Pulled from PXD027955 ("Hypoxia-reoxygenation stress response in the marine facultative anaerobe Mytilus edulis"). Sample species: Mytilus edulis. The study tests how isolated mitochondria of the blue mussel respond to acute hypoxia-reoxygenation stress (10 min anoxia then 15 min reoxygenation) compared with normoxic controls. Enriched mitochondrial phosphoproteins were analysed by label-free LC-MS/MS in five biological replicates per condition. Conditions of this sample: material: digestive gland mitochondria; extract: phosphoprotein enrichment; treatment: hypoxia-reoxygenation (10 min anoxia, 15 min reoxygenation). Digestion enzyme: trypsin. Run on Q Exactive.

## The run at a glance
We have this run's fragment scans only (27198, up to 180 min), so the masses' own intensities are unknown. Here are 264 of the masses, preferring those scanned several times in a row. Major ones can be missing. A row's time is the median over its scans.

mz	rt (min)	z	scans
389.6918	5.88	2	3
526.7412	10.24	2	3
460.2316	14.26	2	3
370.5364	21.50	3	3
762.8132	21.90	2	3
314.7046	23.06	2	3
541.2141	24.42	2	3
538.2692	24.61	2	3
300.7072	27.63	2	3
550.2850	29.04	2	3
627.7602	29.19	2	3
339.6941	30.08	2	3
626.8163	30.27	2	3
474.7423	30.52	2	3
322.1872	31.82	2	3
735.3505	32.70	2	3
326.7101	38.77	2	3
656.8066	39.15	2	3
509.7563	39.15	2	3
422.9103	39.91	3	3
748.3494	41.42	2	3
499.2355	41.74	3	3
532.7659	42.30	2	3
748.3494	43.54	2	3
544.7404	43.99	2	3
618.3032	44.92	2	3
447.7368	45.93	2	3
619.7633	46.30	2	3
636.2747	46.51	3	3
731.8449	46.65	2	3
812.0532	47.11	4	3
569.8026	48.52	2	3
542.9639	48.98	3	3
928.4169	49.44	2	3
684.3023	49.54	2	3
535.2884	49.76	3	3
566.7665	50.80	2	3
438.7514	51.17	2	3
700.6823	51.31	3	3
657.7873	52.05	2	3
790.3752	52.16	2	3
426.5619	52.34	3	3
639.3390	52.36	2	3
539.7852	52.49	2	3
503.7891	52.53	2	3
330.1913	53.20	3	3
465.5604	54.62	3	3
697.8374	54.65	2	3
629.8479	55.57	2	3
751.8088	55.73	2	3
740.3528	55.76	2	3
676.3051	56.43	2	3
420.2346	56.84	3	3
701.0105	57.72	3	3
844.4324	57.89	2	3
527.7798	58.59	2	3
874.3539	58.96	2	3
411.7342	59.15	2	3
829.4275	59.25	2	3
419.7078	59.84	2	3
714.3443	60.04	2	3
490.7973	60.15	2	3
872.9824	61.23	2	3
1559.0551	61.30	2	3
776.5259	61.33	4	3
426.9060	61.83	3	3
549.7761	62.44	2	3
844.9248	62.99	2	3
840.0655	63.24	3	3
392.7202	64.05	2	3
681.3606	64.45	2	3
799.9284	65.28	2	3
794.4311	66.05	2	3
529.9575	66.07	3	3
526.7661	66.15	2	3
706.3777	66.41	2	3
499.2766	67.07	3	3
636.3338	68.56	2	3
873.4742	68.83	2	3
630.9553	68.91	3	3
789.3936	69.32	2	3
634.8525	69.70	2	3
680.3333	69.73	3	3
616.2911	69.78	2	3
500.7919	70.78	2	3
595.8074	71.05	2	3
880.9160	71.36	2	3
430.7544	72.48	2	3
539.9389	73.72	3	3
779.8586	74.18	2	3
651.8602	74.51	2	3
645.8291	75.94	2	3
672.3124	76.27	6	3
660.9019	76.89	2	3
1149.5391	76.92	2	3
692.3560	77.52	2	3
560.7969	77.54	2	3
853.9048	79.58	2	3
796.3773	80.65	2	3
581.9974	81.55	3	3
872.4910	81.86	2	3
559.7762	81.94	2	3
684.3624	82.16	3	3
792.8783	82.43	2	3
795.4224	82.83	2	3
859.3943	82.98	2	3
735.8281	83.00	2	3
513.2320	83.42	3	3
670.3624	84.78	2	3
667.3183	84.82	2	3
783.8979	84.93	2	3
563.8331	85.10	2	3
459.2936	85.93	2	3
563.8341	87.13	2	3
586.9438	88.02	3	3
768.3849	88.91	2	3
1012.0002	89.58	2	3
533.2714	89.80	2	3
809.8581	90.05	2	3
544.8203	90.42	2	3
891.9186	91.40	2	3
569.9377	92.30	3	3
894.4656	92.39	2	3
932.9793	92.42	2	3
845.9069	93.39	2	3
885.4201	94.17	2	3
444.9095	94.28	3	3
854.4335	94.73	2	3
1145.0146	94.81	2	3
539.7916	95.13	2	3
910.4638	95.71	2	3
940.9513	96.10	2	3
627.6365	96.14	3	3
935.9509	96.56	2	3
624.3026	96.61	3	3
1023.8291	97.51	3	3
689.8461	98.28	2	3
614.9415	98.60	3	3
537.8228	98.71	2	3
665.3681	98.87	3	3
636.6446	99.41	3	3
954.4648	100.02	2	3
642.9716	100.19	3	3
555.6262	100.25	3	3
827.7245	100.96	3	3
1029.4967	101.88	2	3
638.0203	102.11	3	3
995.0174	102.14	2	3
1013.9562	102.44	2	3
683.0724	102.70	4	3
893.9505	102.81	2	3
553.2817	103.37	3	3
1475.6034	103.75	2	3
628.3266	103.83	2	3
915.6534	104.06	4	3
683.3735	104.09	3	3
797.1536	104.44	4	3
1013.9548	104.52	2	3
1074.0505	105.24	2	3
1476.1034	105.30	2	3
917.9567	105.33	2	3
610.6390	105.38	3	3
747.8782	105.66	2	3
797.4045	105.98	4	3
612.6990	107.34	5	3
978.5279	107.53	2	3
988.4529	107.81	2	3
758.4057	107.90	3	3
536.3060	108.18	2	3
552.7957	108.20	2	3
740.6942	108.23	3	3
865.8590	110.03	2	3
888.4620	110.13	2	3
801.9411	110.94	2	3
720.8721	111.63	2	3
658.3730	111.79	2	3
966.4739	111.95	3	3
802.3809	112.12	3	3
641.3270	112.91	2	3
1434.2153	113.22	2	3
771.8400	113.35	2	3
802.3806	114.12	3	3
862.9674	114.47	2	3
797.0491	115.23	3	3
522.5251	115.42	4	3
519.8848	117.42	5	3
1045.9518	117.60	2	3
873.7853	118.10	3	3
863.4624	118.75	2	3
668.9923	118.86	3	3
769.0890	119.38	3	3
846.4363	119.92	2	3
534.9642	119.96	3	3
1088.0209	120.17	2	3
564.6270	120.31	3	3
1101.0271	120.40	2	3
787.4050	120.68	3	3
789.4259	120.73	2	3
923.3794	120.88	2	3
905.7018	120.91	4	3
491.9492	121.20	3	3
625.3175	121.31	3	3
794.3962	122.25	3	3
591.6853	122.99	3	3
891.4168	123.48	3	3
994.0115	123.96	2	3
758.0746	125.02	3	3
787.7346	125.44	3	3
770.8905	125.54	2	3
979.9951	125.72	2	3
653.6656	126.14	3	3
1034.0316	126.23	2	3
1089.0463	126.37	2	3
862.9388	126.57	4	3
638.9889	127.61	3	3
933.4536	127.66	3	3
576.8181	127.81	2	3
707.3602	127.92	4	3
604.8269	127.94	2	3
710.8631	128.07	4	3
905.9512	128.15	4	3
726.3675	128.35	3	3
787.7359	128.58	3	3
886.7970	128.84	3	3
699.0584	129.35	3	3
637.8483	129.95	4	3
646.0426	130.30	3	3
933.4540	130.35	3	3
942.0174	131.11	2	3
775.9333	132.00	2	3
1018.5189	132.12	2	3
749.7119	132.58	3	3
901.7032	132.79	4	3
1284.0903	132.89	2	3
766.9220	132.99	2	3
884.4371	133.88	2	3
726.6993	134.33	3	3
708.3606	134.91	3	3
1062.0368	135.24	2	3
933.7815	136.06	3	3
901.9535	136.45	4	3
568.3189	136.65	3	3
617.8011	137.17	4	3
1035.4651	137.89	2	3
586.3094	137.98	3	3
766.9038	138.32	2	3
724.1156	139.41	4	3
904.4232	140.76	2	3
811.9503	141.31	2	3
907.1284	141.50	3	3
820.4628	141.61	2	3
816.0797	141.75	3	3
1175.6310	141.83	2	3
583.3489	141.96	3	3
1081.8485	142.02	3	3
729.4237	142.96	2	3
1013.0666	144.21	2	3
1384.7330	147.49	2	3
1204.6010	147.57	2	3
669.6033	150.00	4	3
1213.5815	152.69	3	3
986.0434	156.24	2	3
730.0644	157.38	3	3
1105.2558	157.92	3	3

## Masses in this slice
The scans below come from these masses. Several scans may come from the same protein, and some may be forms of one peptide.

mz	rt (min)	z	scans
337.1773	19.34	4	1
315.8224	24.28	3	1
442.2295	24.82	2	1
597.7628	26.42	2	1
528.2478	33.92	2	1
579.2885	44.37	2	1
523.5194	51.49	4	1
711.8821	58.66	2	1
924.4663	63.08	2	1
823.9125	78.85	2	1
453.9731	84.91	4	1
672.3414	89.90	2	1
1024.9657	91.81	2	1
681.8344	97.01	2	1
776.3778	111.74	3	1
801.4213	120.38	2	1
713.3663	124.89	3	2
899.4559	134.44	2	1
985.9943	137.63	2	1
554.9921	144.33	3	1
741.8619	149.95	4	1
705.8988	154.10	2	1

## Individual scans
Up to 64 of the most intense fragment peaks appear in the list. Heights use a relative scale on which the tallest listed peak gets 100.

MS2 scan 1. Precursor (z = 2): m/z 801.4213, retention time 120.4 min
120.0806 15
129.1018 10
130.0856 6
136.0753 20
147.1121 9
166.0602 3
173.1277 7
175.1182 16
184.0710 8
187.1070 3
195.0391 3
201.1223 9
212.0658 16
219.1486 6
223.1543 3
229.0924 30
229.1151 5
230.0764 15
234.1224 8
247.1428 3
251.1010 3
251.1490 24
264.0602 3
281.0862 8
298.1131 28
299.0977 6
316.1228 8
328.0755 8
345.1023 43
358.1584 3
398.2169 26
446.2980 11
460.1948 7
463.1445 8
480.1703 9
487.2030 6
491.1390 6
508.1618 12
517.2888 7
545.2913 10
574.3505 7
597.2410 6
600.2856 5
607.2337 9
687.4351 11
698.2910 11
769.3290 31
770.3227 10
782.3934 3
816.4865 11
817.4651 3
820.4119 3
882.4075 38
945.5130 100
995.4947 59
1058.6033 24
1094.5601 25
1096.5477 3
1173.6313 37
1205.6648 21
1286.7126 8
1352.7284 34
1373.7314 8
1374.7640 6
Shortlist:
- NNSIDLEELQSLVK | 99%
Assigned peaks:
mz,ion
147.1121,y1
446.2980,y4
574.3505,y5
687.4351,y6
816.4865,y7
945.5130,y8
1058.6033,y9
1173.6313,y10
1286.7126,y11
1373.7314,y12
229.0924,b2
316.1228,b3
129.1018,y1-H2O
130.0856,y1-NH3
212.0658,b2-NH3
298.1131,b3-H2O
299.0977,b3-NH3
769.3290,b7-NH3
358.1584,internal DLE
487.2030,internal DLEE
Probably co-isolated: DNDYVIIATC[Carbamidomethyl]FDR (2+), giving y1 175.1182, b2 230.0764, b3 345.1023, b4 508.1618, y4 597.2410, b5 607.2337, y5 698.2910, y7 882.4075, y8 995.4947, y9 1094.5601

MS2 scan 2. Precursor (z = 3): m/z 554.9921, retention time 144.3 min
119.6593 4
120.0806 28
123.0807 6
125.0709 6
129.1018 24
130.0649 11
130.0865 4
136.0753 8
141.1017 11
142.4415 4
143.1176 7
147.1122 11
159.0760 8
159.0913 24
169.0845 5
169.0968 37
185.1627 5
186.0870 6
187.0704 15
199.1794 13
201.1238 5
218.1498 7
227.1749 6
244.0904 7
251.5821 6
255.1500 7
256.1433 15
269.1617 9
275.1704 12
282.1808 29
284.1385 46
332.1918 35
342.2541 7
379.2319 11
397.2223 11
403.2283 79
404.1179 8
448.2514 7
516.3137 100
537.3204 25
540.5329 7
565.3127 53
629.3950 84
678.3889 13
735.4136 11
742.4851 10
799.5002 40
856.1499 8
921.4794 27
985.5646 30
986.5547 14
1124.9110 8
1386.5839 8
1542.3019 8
Shortlist:
- PALPWLGEGLLLAGGAK | 99%
Assigned peaks:
mz,ion
147.1122,y1
218.1498,y2
275.1704,y3
332.1918,y4
403.2283,y5
516.3137,y6
629.3950,y7
742.4851,y8
799.5002,y9
985.5646,y11
169.0968,b2
282.1808,b3
379.2319,b4
565.3127,b5
678.3889,b6
735.4136,b7
921.4794,b9
129.1018,y1-H2O
130.0865,y1-NH3
201.1238,y2-NH3
141.1017,a2
537.3204,a5
159.0760,internal GE-CO
186.0870,internal AGG
187.0704,internal GE
199.1794,internal LL-CO
227.1749,internal LL
244.0904,internal GEG
256.1433,internal PW-CO
284.1385,internal PW
397.2223,internal LPW
159.0913,immonium W

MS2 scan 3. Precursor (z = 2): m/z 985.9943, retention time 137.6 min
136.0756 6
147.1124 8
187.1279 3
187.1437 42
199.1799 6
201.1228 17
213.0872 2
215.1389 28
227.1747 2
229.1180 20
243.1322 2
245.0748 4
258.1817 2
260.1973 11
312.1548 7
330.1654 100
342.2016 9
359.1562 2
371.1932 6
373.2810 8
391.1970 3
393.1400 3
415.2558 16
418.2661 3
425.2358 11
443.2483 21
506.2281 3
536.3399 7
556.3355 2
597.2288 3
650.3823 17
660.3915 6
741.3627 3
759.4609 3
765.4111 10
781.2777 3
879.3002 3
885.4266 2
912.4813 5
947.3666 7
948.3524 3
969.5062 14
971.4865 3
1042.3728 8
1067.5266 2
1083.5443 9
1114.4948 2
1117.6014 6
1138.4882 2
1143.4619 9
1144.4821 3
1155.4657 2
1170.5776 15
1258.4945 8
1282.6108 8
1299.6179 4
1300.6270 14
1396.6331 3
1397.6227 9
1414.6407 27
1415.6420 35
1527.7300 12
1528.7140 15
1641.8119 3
Shortlist:
- TLDLIDESNGFDNYILK isolated at M+1 | 99%
Assigned peaks:
mz,ion
147.1124,y1
260.1973,y2
373.2810,y3
536.3399,y4
650.3823,y5
765.4111,y6
912.4813,y7
969.5062,y8
1083.5443,y9
1170.5776,y10
1299.6179,y11
1414.6407,y12
1527.7300,y13
215.1389,b2
330.1654,b3
443.2483,b4
556.3355,b5
1396.6331,y12-H2O
1397.6227,y12-NH3
312.1548,b3-H2O
425.2358,b4-H2O
187.1437,a2
415.2558,a4
199.1799,internal LI-CO
201.1228,internal LD-CO
227.1747,internal LI
229.1180,internal LD
245.0748,internal DE
342.2016,internal LDL
391.1970,internal NYI
393.1400,internal DNY
136.0756,immonium Y
1300.6270,y11 M+1
1415.6420,y12 M+1

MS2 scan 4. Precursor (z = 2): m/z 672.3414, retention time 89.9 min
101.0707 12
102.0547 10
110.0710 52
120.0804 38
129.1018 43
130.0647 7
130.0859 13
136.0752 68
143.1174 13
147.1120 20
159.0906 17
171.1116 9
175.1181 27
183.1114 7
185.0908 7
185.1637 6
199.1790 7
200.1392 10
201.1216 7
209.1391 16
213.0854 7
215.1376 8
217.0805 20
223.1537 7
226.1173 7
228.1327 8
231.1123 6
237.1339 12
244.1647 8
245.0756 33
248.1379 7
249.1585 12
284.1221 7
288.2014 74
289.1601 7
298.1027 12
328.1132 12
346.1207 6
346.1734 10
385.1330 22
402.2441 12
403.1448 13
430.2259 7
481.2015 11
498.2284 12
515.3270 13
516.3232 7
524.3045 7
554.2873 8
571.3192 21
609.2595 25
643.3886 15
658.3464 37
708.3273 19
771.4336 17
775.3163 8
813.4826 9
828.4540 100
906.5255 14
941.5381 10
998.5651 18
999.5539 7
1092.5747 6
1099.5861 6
Shortlist:
- DETGIGLSPADIR | 99%
Assigned peaks:
mz,ion
175.1181,y1
288.2014,y2
571.3192,y5
658.3464,y6
771.4336,y7
828.4540,y8
941.5381,y9
998.5651,y10
245.0756,b2
346.1207,b3
403.1448,b4
554.2873,y5-NH3
328.1132,b3-H2O
385.1330,b4-H2O
217.0805,a2
143.1174,internal GI-CO
171.1116,internal GI
183.1114,internal LS-H2O
185.0908,internal SP
201.1216,internal LS
228.1327,internal GIG
284.1221,internal PAD
102.0547,immonium E

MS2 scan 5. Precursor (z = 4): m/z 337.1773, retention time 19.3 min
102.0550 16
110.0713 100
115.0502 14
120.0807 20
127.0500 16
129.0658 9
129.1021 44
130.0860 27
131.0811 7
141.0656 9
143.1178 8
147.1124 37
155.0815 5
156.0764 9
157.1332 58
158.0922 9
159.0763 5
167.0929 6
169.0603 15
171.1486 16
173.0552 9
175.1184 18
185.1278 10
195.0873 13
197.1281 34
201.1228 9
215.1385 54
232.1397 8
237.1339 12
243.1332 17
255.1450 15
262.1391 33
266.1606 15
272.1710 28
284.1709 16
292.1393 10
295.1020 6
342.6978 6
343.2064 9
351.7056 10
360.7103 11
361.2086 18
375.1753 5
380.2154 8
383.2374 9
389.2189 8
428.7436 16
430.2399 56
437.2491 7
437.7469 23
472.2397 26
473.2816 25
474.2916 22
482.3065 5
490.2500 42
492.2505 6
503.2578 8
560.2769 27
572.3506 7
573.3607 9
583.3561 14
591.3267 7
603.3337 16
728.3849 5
Shortlist:
- LEGGDPGHTVVHK | 99%
Assigned peaks:
mz,ion
147.1124,y1
284.1709,y2
383.2374,y3
482.3065,y4
583.3561,y5
360.7103,y6 2+
389.2189,y7 2+
437.7469,y8 2+
243.1332,b2
129.1021,y1-H2O
130.0860,y1-NH3
266.1606,y2-H2O
351.7056,y6-H2O 2+
380.2154,y7-H2O 2+
428.7436,y8-H2O 2+
215.1385,a2
292.1393,internal PGH
437.2491,internal HTVV
591.3267,internal PGHTVV
102.0550,immonium E
110.0713,immonium H

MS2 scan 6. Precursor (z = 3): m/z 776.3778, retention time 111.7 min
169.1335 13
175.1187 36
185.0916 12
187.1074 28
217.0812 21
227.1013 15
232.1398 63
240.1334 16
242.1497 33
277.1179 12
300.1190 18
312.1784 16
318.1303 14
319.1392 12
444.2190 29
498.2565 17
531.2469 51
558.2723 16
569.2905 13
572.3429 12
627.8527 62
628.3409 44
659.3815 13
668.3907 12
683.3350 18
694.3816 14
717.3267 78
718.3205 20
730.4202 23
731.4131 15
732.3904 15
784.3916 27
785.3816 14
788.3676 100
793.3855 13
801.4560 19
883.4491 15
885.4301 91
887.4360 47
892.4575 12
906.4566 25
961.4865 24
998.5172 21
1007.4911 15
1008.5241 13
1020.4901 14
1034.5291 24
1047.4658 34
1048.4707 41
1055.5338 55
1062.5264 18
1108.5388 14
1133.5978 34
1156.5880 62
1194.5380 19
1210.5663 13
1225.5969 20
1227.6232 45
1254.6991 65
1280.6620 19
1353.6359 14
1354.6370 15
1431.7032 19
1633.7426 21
Shortlist:
- LQLTTHPDQVFC[Carbamidomethyl]VAWSPDGR | 99%
Assigned peaks:
mz,ion
175.1187,y1
232.1398,y2
444.2190,y4
531.2469,y5
717.3267,y6
788.3676,y7
887.4360,y8
1047.4658,y9
1194.5380,y10
1633.7426,y14
242.1497,b2
694.3816,b6
1034.5291,b9
1133.5978,b10
1280.6620,b11
300.1190,internal SPD
1048.4707,y9 M+1

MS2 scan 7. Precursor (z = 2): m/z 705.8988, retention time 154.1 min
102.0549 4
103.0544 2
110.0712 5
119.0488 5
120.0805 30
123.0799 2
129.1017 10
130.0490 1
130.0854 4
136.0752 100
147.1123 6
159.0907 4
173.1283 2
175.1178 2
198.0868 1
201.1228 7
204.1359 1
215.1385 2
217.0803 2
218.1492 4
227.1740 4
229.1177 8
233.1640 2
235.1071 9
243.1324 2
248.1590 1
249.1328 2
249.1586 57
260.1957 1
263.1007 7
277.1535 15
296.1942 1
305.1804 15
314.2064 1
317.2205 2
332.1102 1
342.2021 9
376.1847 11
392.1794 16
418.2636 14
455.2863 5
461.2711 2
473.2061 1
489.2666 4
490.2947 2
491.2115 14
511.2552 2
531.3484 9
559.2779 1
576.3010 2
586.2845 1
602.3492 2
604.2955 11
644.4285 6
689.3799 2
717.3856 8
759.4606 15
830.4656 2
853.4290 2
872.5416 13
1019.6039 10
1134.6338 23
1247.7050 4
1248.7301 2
Shortlist:
- YLDFLDILLSAK | 99%
Assigned peaks:
mz,ion
147.1123,y1
218.1492,y2
305.1804,y3
418.2636,y4
531.3484,y5
644.4285,y6
759.4606,y7
872.5416,y8
1019.6039,y9
1134.6338,y10
1247.7050,y11
277.1535,b2
392.1794,b3
129.1017,y1-H2O
130.0854,y1-NH3
201.1228,y2-NH3
314.2064,y6-NH3 2+
249.1586,a2
227.1740,internal IL
229.1177,internal LD
235.1071,internal DF-CO
263.1007,internal DF
342.2021,internal LDI
376.1847,internal LDF
455.2863,internal LDIL
489.2666,internal LDFL
491.2115,internal DFLD
120.0805,immonium F
136.0752,immonium Y

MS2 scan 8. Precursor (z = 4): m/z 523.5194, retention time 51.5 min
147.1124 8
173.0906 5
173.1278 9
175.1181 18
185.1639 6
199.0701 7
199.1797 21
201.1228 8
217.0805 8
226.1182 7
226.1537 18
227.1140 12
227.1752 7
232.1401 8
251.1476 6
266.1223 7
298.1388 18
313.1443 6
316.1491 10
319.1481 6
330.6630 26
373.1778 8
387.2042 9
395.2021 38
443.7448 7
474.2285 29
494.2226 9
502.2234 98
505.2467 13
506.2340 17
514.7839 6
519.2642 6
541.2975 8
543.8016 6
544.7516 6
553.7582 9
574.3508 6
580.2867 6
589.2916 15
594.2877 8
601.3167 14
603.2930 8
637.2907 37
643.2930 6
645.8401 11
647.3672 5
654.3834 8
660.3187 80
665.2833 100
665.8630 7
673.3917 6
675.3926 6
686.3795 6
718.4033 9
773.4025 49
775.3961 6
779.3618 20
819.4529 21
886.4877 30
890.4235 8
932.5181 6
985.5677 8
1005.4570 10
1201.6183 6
Shortlist:
- SREEYPKDTVILHQYGR | 99%
Assigned peaks:
mz,ion
175.1181,y1
232.1401,y2
395.2021,y3
660.3187,y5
330.6630,y5 2+
773.4025,y6
387.2042,y6 2+
886.4877,y7
443.7448,y7 2+
985.5677,y8
543.8016,y9 2+
1201.6183,y10
601.3167,y10 2+
373.1778,b3
502.2234,b4
665.2833,b5
890.4235,b7
1005.4570,b8
553.7582,b9 2+
603.2930,b10 2+
505.2467,y4-H2O
506.2340,y4-NH3
643.2930,y5-NH3
227.1140,b2-NH3
494.2226,b8-H2O 2+
544.7516,b9-H2O 2+
594.2877,b10-H2O 2+
474.2285,a4
637.2907,a5
519.2642,precursor-NH3 4+
173.1278,internal TV-CO
199.0701,internal DT-H2O
199.1797,internal IL-CO
201.1228,internal TV
217.0805,internal DT
226.1537,internal PK
227.1752,internal IL
251.1476,internal LH
266.1223,internal HQ
298.1388,internal DTV-H2O
316.1491,internal DTV
541.2975,internal PKDTV
654.3834,internal PKDTVI

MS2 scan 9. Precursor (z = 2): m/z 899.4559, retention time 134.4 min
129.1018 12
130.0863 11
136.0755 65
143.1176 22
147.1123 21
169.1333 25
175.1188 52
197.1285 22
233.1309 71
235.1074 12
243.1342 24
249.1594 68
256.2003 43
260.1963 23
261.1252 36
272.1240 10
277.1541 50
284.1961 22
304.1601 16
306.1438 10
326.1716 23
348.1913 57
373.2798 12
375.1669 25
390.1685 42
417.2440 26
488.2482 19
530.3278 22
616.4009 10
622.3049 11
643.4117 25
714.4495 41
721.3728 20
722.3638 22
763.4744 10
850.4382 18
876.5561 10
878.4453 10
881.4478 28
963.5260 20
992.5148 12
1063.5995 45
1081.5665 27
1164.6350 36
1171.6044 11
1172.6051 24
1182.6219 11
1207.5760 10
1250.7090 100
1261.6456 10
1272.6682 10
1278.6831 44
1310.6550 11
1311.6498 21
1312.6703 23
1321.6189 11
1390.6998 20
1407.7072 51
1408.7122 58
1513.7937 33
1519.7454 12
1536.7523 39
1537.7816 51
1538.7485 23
Shortlist:
- M[Oxidation]LEENTYWALLLER isolated at M+1 | 99%
Assigned peaks:
mz,ion
175.1188,y1
304.1601,y2
417.2440,y3
530.3278,y4
643.4117,y5
714.4495,y6
1063.5995,y8
1164.6350,y9
1278.6831,y10
1407.7072,y11
1536.7523,y12
261.1252,b2
390.1685,b3
1261.6456,y10-NH3
1390.6998,y11-NH3
1519.7454,y12-NH3
197.1285,b2-CH4SO
326.1716,b3-CH4SO
233.1309,a2
136.0755,immonium Y
1408.7122,y11 M+1

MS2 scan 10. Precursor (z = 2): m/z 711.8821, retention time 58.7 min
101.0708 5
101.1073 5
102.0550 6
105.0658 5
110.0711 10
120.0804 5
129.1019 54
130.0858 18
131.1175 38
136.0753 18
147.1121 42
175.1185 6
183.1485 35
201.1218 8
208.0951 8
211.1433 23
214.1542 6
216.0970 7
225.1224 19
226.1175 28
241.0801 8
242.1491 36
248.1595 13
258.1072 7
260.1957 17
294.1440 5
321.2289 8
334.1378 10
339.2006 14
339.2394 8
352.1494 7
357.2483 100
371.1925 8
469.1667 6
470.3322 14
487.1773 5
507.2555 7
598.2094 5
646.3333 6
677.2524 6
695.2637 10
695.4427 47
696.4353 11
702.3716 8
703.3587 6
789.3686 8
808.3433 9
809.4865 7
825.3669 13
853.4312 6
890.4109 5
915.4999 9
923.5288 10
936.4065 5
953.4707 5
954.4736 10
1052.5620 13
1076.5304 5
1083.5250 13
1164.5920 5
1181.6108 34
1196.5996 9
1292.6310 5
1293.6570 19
Shortlist:
- LQEENNPQIPLK | 99%
Assigned peaks:
mz,ion
147.1121,y1
260.1957,y2
357.2483,y3
470.3322,y4
695.4427,y6
809.4865,y7
923.5288,y8
1052.5620,y9
1181.6108,y10
242.1491,b2
371.1925,b3
825.3669,b7
129.1019,y1-H2O
130.0858,y1-NH3
339.2394,y3-H2O
1164.5920,y10-NH3
646.3333,y11-H2O 2+
225.1224,b2-NH3
808.3433,b7-NH3
936.4065,b8-NH3
214.1542,a2
183.1485,internal IP-CO
211.1433,internal IP
226.1175,internal PQ
258.1072,internal QE
339.2006,internal PQI
487.1773,internal EENN
101.0708,immonium Q
101.1073,immonium K
102.0550,immonium E

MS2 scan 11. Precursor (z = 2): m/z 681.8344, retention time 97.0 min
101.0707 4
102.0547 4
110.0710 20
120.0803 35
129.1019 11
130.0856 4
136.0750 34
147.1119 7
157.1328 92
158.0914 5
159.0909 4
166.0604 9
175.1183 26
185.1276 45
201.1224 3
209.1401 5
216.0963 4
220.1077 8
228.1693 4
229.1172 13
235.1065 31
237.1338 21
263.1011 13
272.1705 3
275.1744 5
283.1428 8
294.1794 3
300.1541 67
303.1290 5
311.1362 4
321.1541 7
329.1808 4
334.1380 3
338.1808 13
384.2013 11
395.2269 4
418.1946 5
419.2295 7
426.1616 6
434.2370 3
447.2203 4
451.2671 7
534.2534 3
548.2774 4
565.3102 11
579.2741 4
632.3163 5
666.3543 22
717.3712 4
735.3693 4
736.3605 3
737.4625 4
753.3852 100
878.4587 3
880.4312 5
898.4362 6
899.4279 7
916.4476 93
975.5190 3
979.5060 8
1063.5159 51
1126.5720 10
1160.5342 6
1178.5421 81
Shortlist:
- ALDFYSTNLYR | 99%
Assigned peaks:
mz,ion
175.1183,y1
338.1808,y2
451.2671,y3
565.3102,y4
666.3543,y5
753.3852,y6
916.4476,y7
1063.5159,y8
1178.5421,y9
185.1276,b2
300.1541,b3
447.2203,b4
158.0914,y1-NH3
321.1541,y2-NH3
434.2370,y3-NH3
548.2774,y4-NH3
735.3693,y6-H2O
736.3605,y6-NH3
898.4362,y7-H2O
899.4279,y7-NH3
1160.5342,y9-H2O
157.1328,a2
419.2295,a4
201.1224,internal LD-CO
216.0963,internal TN
229.1172,internal LD
235.1065,internal DF-CO
263.1011,internal DF
283.1428,internal FY-CO
303.1290,internal STN
311.1362,internal FY
329.1808,internal TNL
426.1616,internal DFY
120.0803,immonium F
136.0750,immonium Y

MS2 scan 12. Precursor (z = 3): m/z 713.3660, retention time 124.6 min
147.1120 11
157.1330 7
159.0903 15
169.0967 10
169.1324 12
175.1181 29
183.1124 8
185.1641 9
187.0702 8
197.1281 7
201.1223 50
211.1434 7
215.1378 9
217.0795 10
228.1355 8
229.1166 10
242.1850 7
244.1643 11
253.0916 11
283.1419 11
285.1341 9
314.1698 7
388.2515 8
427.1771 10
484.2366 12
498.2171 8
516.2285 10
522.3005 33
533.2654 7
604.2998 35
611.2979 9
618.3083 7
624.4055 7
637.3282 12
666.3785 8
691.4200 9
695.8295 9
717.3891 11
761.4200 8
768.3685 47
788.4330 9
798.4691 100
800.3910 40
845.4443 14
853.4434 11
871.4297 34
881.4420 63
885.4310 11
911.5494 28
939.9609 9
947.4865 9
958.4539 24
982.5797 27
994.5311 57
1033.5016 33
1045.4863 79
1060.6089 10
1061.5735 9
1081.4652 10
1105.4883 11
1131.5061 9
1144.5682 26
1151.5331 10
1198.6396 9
Shortlist:
- FHPLASDILVSSAYDFTVR | 99%
Assigned peaks:
mz,ion
175.1181,y1
522.3005,y4
637.3282,y5
800.3910,y6
871.4297,y7
958.4539,y8
1045.4863,y9
1144.5682,y10
285.1341,b2
768.3685,b7
881.4420,b8
994.5311,b9
484.2366,internal PLASD

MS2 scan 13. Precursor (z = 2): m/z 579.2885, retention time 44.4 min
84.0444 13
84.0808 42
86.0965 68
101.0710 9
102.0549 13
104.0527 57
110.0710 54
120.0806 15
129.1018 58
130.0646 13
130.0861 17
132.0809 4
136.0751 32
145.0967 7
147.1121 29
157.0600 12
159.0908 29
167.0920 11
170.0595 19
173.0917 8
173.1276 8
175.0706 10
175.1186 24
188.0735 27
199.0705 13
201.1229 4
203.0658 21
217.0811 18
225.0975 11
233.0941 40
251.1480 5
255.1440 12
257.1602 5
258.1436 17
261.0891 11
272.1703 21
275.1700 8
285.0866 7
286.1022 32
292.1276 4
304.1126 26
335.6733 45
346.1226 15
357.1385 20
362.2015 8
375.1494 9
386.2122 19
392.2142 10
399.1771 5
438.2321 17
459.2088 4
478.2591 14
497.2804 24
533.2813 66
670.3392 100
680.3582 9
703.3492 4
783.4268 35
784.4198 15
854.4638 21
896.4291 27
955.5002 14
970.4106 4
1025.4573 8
Shortlist:
- SDTALHFNPR | 99%
Assigned peaks:
mz,ion
175.1186,y1
272.1703,y2
386.2122,y3
533.2813,y4
670.3392,y5
335.6733,y5 2+
783.4268,y6
392.2142,y6 2+
854.4638,y7
955.5002,y8
478.2591,y8 2+
203.0658,b2
304.1126,b3
375.1494,b4
255.1440,y2-NH3
286.1022,b3-H2O
357.1385,b4-H2O
175.0706,a2
145.0967,internal TA-CO
173.0917,internal TA
199.0705,internal DT-H2O
217.0811,internal DT
251.1480,internal LH
399.1771,internal HFN
86.0965,immonium L/I
110.0710,immonium H
120.0806,immonium F

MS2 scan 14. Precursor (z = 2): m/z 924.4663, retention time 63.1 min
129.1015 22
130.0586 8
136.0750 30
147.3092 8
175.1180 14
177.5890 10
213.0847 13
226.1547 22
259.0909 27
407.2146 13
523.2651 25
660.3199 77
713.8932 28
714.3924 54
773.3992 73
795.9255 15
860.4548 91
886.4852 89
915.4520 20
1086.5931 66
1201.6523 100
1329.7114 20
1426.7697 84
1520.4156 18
Relative to scan 8, the neutral mass is about 243.13 Da lighter. Recurring here: scan 8's y1, y5, y6 and y7. Moved by the same mass: that scan's b4 to 259.0909 (b2 here).
Shortlist:
- EEYPKDTVILHQYGR | 99%
Assigned peaks:
mz,ion
175.1180,y1
523.2651,y4
660.3199,y5
773.3992,y6
886.4852,y7
1086.5931,y9
1329.7114,y11
1426.7697,y12
713.8932,y12 2+
259.0909,b2
915.4520,precursor-H2O 2+
226.1547,internal PK
136.0750,immonium Y

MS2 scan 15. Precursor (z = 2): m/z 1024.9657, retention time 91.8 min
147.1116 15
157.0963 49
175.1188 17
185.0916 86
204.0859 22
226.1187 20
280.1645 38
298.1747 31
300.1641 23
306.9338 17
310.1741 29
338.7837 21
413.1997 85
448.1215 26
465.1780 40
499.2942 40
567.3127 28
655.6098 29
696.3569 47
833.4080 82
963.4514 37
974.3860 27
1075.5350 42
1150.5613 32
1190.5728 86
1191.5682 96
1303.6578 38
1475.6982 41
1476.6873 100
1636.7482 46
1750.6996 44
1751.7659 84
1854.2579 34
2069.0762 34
Shortlist:
- SPLDC[Carbamidomethyl]GDIDIEHESGIYK isolated at M+1 | 99%
Assigned peaks:
mz,ion
147.1116,y1
310.1741,y2
567.3127,y5
696.3569,y6
833.4080,y7
1075.5350,y9
1190.5728,y10
1303.6578,y11
1475.6982,y13
185.0916,b2
298.1747,b3
413.1997,b4
280.1645,b3-H2O
157.0963,a2
1191.5682,y10 M+1

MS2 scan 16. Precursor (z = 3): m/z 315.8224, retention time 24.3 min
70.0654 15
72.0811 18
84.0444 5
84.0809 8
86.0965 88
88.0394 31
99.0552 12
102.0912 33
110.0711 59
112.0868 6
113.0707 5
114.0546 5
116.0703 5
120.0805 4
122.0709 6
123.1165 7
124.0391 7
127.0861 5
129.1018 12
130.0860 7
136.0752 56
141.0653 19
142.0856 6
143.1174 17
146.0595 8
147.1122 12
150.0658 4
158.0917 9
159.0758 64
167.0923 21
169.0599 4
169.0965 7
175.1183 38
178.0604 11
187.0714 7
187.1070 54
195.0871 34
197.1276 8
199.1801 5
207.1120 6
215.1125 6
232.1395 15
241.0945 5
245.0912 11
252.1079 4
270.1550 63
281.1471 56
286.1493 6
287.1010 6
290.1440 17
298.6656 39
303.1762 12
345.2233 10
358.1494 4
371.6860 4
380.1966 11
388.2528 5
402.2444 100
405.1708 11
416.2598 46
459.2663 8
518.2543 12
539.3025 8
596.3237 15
Shortlist:
- DAYGHGIGR | 99%
Assigned peaks:
mz,ion
175.1183,y1
232.1395,y2
345.2233,y3
402.2444,y4
539.3025,y5
270.1550,y5 2+
596.3237,y6
298.6656,y6 2+
380.1966,y7 2+
187.0714,b2
158.0917,y1-NH3
215.1125,y2-NH3
371.6860,y7-NH3 2+
169.0599,b2-H2O
88.0394,a1
159.0758,a2
167.0923,internal GH-CO
195.0871,internal GH
252.1079,internal GHG
358.1494,internal YGH
86.0965,immonium L/I
110.0711,immonium H
112.0868,immonium R-NH3
136.0752,immonium Y

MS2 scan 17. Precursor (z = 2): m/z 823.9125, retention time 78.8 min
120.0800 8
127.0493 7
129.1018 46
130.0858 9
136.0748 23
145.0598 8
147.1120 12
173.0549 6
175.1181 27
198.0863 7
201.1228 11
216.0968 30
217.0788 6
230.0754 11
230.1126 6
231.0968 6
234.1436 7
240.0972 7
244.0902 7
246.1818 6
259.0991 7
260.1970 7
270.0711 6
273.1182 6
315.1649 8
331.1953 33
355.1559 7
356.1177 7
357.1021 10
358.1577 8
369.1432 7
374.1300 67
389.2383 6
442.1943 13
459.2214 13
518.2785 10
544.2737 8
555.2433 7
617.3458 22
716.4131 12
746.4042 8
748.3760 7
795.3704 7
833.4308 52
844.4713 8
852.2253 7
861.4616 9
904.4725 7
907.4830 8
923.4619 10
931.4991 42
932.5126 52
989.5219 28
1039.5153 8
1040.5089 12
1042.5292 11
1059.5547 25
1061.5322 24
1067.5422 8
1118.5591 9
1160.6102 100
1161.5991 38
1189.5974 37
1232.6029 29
Shortlist:
- SGNDITQSQVVEELK | 99%
Assigned peaks:
mz,ion
147.1120,y1
260.1970,y2
389.2383,y3
518.2785,y4
617.3458,y5
716.4131,y6
844.4713,y7
931.4991,y8
1059.5547,y9
1160.6102,y10
145.0598,b2
259.0991,b3
374.1300,b4
129.1018,y1-H2O
130.0858,y1-NH3
1042.5292,y9-NH3
127.0493,b2-H2O
356.1177,b4-H2O
357.1021,b4-NH3
315.1649,internal SQV
358.1577,internal VEE

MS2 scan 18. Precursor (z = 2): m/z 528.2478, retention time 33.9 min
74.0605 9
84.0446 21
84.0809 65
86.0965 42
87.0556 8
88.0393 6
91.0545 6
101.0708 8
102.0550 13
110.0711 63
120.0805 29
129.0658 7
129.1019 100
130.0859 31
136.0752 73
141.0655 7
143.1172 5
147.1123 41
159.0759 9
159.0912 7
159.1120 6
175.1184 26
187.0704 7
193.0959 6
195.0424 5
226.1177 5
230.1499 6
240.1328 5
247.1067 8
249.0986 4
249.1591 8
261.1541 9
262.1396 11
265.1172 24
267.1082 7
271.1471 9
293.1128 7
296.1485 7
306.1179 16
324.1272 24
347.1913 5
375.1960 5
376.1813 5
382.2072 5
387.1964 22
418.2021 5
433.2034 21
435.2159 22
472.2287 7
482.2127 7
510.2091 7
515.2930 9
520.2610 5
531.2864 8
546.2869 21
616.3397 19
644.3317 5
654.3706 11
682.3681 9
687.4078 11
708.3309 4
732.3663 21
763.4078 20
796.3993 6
Shortlist:
- GEHWLGNDK | 99%
Assigned peaks:
mz,ion
147.1123,y1
262.1396,y2
376.1813,y3
433.2034,y4
546.2869,y5
732.3663,y6
435.2159,y7 2+
187.0704,b2
324.1272,b3
510.2091,b4
129.1019,y1-H2O
130.0859,y1-NH3
306.1179,b3-H2O
159.0759,a2
482.2127,a4
84.0446,immonium E-H2O
84.0809,immonium K-NH3
86.0965,immonium L/I
87.0556,immonium N
88.0393,immonium D
102.0550,immonium E
110.0711,immonium H
159.0912,immonium W

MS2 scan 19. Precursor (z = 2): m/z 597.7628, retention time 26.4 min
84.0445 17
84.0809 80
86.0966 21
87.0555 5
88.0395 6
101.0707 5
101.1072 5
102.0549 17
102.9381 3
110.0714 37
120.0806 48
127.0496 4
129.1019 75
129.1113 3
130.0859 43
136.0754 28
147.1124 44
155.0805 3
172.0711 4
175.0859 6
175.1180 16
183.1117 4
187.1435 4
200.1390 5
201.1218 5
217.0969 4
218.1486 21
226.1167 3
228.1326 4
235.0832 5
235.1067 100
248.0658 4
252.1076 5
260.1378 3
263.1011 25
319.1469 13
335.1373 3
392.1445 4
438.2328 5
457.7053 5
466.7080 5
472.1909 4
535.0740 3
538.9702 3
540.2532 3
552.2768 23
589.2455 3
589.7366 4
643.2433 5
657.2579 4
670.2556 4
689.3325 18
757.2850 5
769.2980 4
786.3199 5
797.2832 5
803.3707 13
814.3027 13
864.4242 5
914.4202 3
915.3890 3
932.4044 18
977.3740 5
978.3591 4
Shortlist:
- DFENHNGYAK | 99%
Assigned peaks:
mz,ion
147.1124,y1
218.1486,y2
438.2328,y4
552.2768,y5
689.3325,y6
803.3707,y7
932.4044,y8
466.7080,y8 2+
540.2532,y9 2+
263.1011,b2
392.1445,b3
643.2433,b5
757.2850,b6
814.3027,b7
977.3740,b8
129.1019,y1-H2O
130.0859,y1-NH3
200.1390,y2-H2O
201.1218,y2-NH3
914.4202,y8-H2O
915.3890,y8-NH3
457.7053,y8-H2O 2+
797.2832,b7-NH3
88.0395,a1
235.1067,a2
589.2455,precursor-NH3 2+
172.0711,internal NG
252.1076,internal NH
472.1909,internal HNGY
84.0445,immonium E-H2O
84.0809,immonium K-NH3
87.0555,immonium N
101.1072,immonium K
102.0549,immonium E
110.0714,immonium H
120.0806,immonium F
136.0754,immonium Y

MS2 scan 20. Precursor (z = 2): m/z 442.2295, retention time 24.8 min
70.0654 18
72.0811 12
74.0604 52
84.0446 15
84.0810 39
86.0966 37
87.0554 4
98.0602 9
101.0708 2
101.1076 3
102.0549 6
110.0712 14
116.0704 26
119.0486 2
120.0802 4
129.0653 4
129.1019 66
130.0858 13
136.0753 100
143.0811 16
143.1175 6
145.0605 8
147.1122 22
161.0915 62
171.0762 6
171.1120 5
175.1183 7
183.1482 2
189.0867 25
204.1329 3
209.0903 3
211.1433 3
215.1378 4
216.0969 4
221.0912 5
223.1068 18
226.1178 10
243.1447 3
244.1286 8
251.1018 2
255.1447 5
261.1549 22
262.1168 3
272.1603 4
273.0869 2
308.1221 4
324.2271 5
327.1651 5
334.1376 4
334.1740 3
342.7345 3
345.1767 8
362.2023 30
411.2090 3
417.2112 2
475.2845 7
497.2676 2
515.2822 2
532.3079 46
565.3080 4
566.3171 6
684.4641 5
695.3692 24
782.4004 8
Shortlist:
- TSYGINTK | 75%
- anything else | 25%
Assigned peaks:
mz,ion
147.1122,y1
362.2023,y3
475.2845,y4
532.3079,y5
695.3692,y6
782.4004,y7
189.0867,b2
129.1019,y1-H2O
130.0858,y1-NH3
345.1767,y3-NH3
515.2822,y5-NH3
171.0762,b2-H2O
334.1376,b3-H2O
74.0604,a1
161.0915,a2
143.1175,internal GI-CO
171.1120,internal GI
216.0969,internal NT
221.0912,internal YG
223.1068,internal SY-CO
251.1018,internal SY
308.1221,internal SYG
334.1740,internal YGI
84.0810,immonium K-NH3
86.0966,immonium L/I
87.0554,immonium N
101.1076,immonium K
136.0753,immonium Y

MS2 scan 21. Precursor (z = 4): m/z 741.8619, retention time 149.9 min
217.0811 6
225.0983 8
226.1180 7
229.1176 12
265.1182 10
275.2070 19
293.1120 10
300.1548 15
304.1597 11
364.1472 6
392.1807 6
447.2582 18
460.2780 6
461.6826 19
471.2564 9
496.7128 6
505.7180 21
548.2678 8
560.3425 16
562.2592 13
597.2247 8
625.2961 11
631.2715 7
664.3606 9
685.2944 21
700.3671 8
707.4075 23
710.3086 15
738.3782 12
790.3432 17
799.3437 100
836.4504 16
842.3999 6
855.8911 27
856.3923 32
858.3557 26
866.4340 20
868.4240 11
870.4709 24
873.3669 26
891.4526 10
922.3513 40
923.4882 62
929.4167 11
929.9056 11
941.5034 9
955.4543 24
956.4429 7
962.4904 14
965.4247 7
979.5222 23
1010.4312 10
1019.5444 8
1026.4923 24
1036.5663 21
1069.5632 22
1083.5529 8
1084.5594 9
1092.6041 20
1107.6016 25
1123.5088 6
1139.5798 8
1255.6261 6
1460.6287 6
Shortlist:
- HSQDEIYHIMDLDLM[Oxidation]ALSEFLGDKK | 90%
Assigned peaks:
mz,ion
275.2070,y2
447.2582,y4
560.3425,y5
707.4075,y6
836.4504,y7
923.4882,y8
1036.5663,y9
1107.6016,y10
225.0983,b2
597.2247,b5
710.3086,b6
873.3669,b7
1010.4312,b8
505.7180,b8 2+
1123.5088,b9
562.2592,b9 2+
685.2944,b11 2+
799.3437,b13 2+
855.8911,b14 2+
929.4167,b15 2+
1019.5444,y9-NH3
496.7128,b8-H2O 2+
790.3432,b13-H2O 2+
217.0811,internal SE
229.1176,internal DL
364.1472,internal SEF
856.3923,b14 2+ M+1

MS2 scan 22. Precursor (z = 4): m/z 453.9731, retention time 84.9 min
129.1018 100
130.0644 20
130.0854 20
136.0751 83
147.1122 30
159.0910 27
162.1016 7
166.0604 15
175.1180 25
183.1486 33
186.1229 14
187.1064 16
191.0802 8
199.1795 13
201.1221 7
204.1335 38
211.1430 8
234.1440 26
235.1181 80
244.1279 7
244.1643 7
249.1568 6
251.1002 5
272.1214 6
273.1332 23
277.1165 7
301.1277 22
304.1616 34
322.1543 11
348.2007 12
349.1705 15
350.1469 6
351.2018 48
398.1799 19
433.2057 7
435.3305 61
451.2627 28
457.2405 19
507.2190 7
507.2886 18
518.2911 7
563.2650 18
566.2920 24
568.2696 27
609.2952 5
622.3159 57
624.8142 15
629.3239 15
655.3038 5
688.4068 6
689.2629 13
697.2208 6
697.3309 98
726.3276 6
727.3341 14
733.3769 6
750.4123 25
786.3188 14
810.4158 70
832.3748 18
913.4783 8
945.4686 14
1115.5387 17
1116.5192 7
Shortlist:
- LPHYWSDYKDGVFGK isolated at M+1 | 99%
Assigned peaks:
mz,ion
147.1122,y1
204.1335,y2
351.2018,y3
507.2886,y5
622.3159,y6
750.4123,y7
913.4783,y8
457.2405,y8 2+
1115.5387,y10
211.1430,b2
348.2007,b3
349.1705,b5 2+
129.1018,y1-H2O
130.0854,y1-NH3
186.1229,y2-H2O
187.1064,y2-NH3
733.3769,y7-NH3
183.1486,a2
272.1214,internal DGV
304.1616,internal GVF
398.1799,internal PHY
786.3188,internal PHYWSD
136.0751,immonium Y
159.0910,immonium W

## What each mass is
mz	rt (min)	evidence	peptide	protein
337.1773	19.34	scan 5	LEGGDPGHTVVHK	UspA domain-containing protein (A0A8S3TPE3)
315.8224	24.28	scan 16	DAYGHGIGR	Failed axon connections-like protein (A0A8S3RD17)
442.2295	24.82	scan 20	TSYGINTK (uncertain)	-
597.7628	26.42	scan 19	DFENHNGYAK	Fibrinogen C-terminal domain-containing protein (A0A8S3RCM2)
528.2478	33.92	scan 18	GEHWLGNDK	Fibrinogen C-terminal domain-containing protein (A0A8S3RCM2)
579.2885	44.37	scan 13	SDTALHFNPR	Galectin (A0A8S3TGA0)
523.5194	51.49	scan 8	SREEYPKDTVILHQYGR	Failed axon connections-like protein (A0A8S3RD17)
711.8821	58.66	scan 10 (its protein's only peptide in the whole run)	LQEENNPQIPLK	Large ribosomal subunit protein bL28m (A0A8S3TXT4) (rests on one peptide)
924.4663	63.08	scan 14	EEYPKDTVILHQYGR	Failed axon connections-like protein (A0A8S3RD17)
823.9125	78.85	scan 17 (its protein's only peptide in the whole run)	SGNDITQSQVVEELK	CD109 (A0A8S3RZA6) (rests on one peptide)
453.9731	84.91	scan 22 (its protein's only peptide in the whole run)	LPHYWSDYKDGVFGK isolated at M+1	SLC4A11 (A0A8S3SD04) (rests on one peptide)
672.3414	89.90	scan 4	DETGIGLSPADIR	CYP4B1 (A0A8S3RKW4)
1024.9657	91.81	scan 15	SPLDC[Carbamidomethyl]GDIDIEHESGIYK isolated at M+1	Fibrinogen C-terminal domain-containing protein (A0A8S3RCM2)
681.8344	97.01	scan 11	ALDFYSTNLYR	UspA domain-containing protein (A0A8S3TPE3)
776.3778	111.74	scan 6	LQLTTHPDQVFC[Carbamidomethyl]VAWSPDGR	Coronin (A0A8S3Q202)
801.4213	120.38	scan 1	NNSIDLEELQSLVK	CYP4B1 (A0A8S3RKW4)
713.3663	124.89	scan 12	FHPLASDILVSSAYDFTVR	Coronin (A0A8S3Q202)
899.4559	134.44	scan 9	M[Oxidation]LEENTYWALLLER isolated at M+1	Failed axon connections-like protein (A0A8S3RD17)
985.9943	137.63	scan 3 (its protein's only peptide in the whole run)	TLDLIDESNGFDNYILK isolated at M+1	Large ribosomal subunit protein bL28m (A0A8S3TXT4) (rests on one peptide)
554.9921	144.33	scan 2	PALPWLGEGLLLAGGAK	CYP4B1 (A0A8S3RKW4)
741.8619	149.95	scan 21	HSQDEIYHIMDLDLM[Oxidation]ALSEFLGDKK	Failed axon connections-like protein (A0A8S3RD17)
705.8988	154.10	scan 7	YLDFLDILLSAK	CYP4B1 (A0A8S3RKW4)

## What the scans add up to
- Scans 1, 2, 4 and 7: 4 peptides of CYP4B1 (MEDL_21671, A0A8S3RKW4). These scans cover residues 192-216, 453-466 and 487-503 of its 904 residues.
- Scans 3 and 10: 2 peptides of Large ribosomal subunit protein bL28m (MEDL_50776, A0A8S3TXT4). These scans cover residues 163-179 and 248-259 of its 333 residues.
- Scans 5 and 11: 2 peptides of UspA domain-containing protein (MEDL_44993, A0A8S3TPE3). These scans cover residues 21-31 and 96-108 of its 152 residues.
- Scans 6 and 12: 2 peptides of Coronin (MEDL_4686, A0A8S3Q202). These scans cover residues 549-567 and 578-597 of its 861 residues.
- Scans 8, 9, 14, 16 and 21: 5 peptides of Failed axon connections-like protein (MEDL_21561, A0A8S3RD17). These scans cover residues 39-55, 140-153 and 183-216 of its 285 residues.
- Scans 15, 18 and 19: 3 peptides of Fibrinogen C-terminal domain-containing protein (MEDL_17380, A0A8S3RCM2). These scans cover residues 52-69, 123-131 and 149-158 of its 265 residues.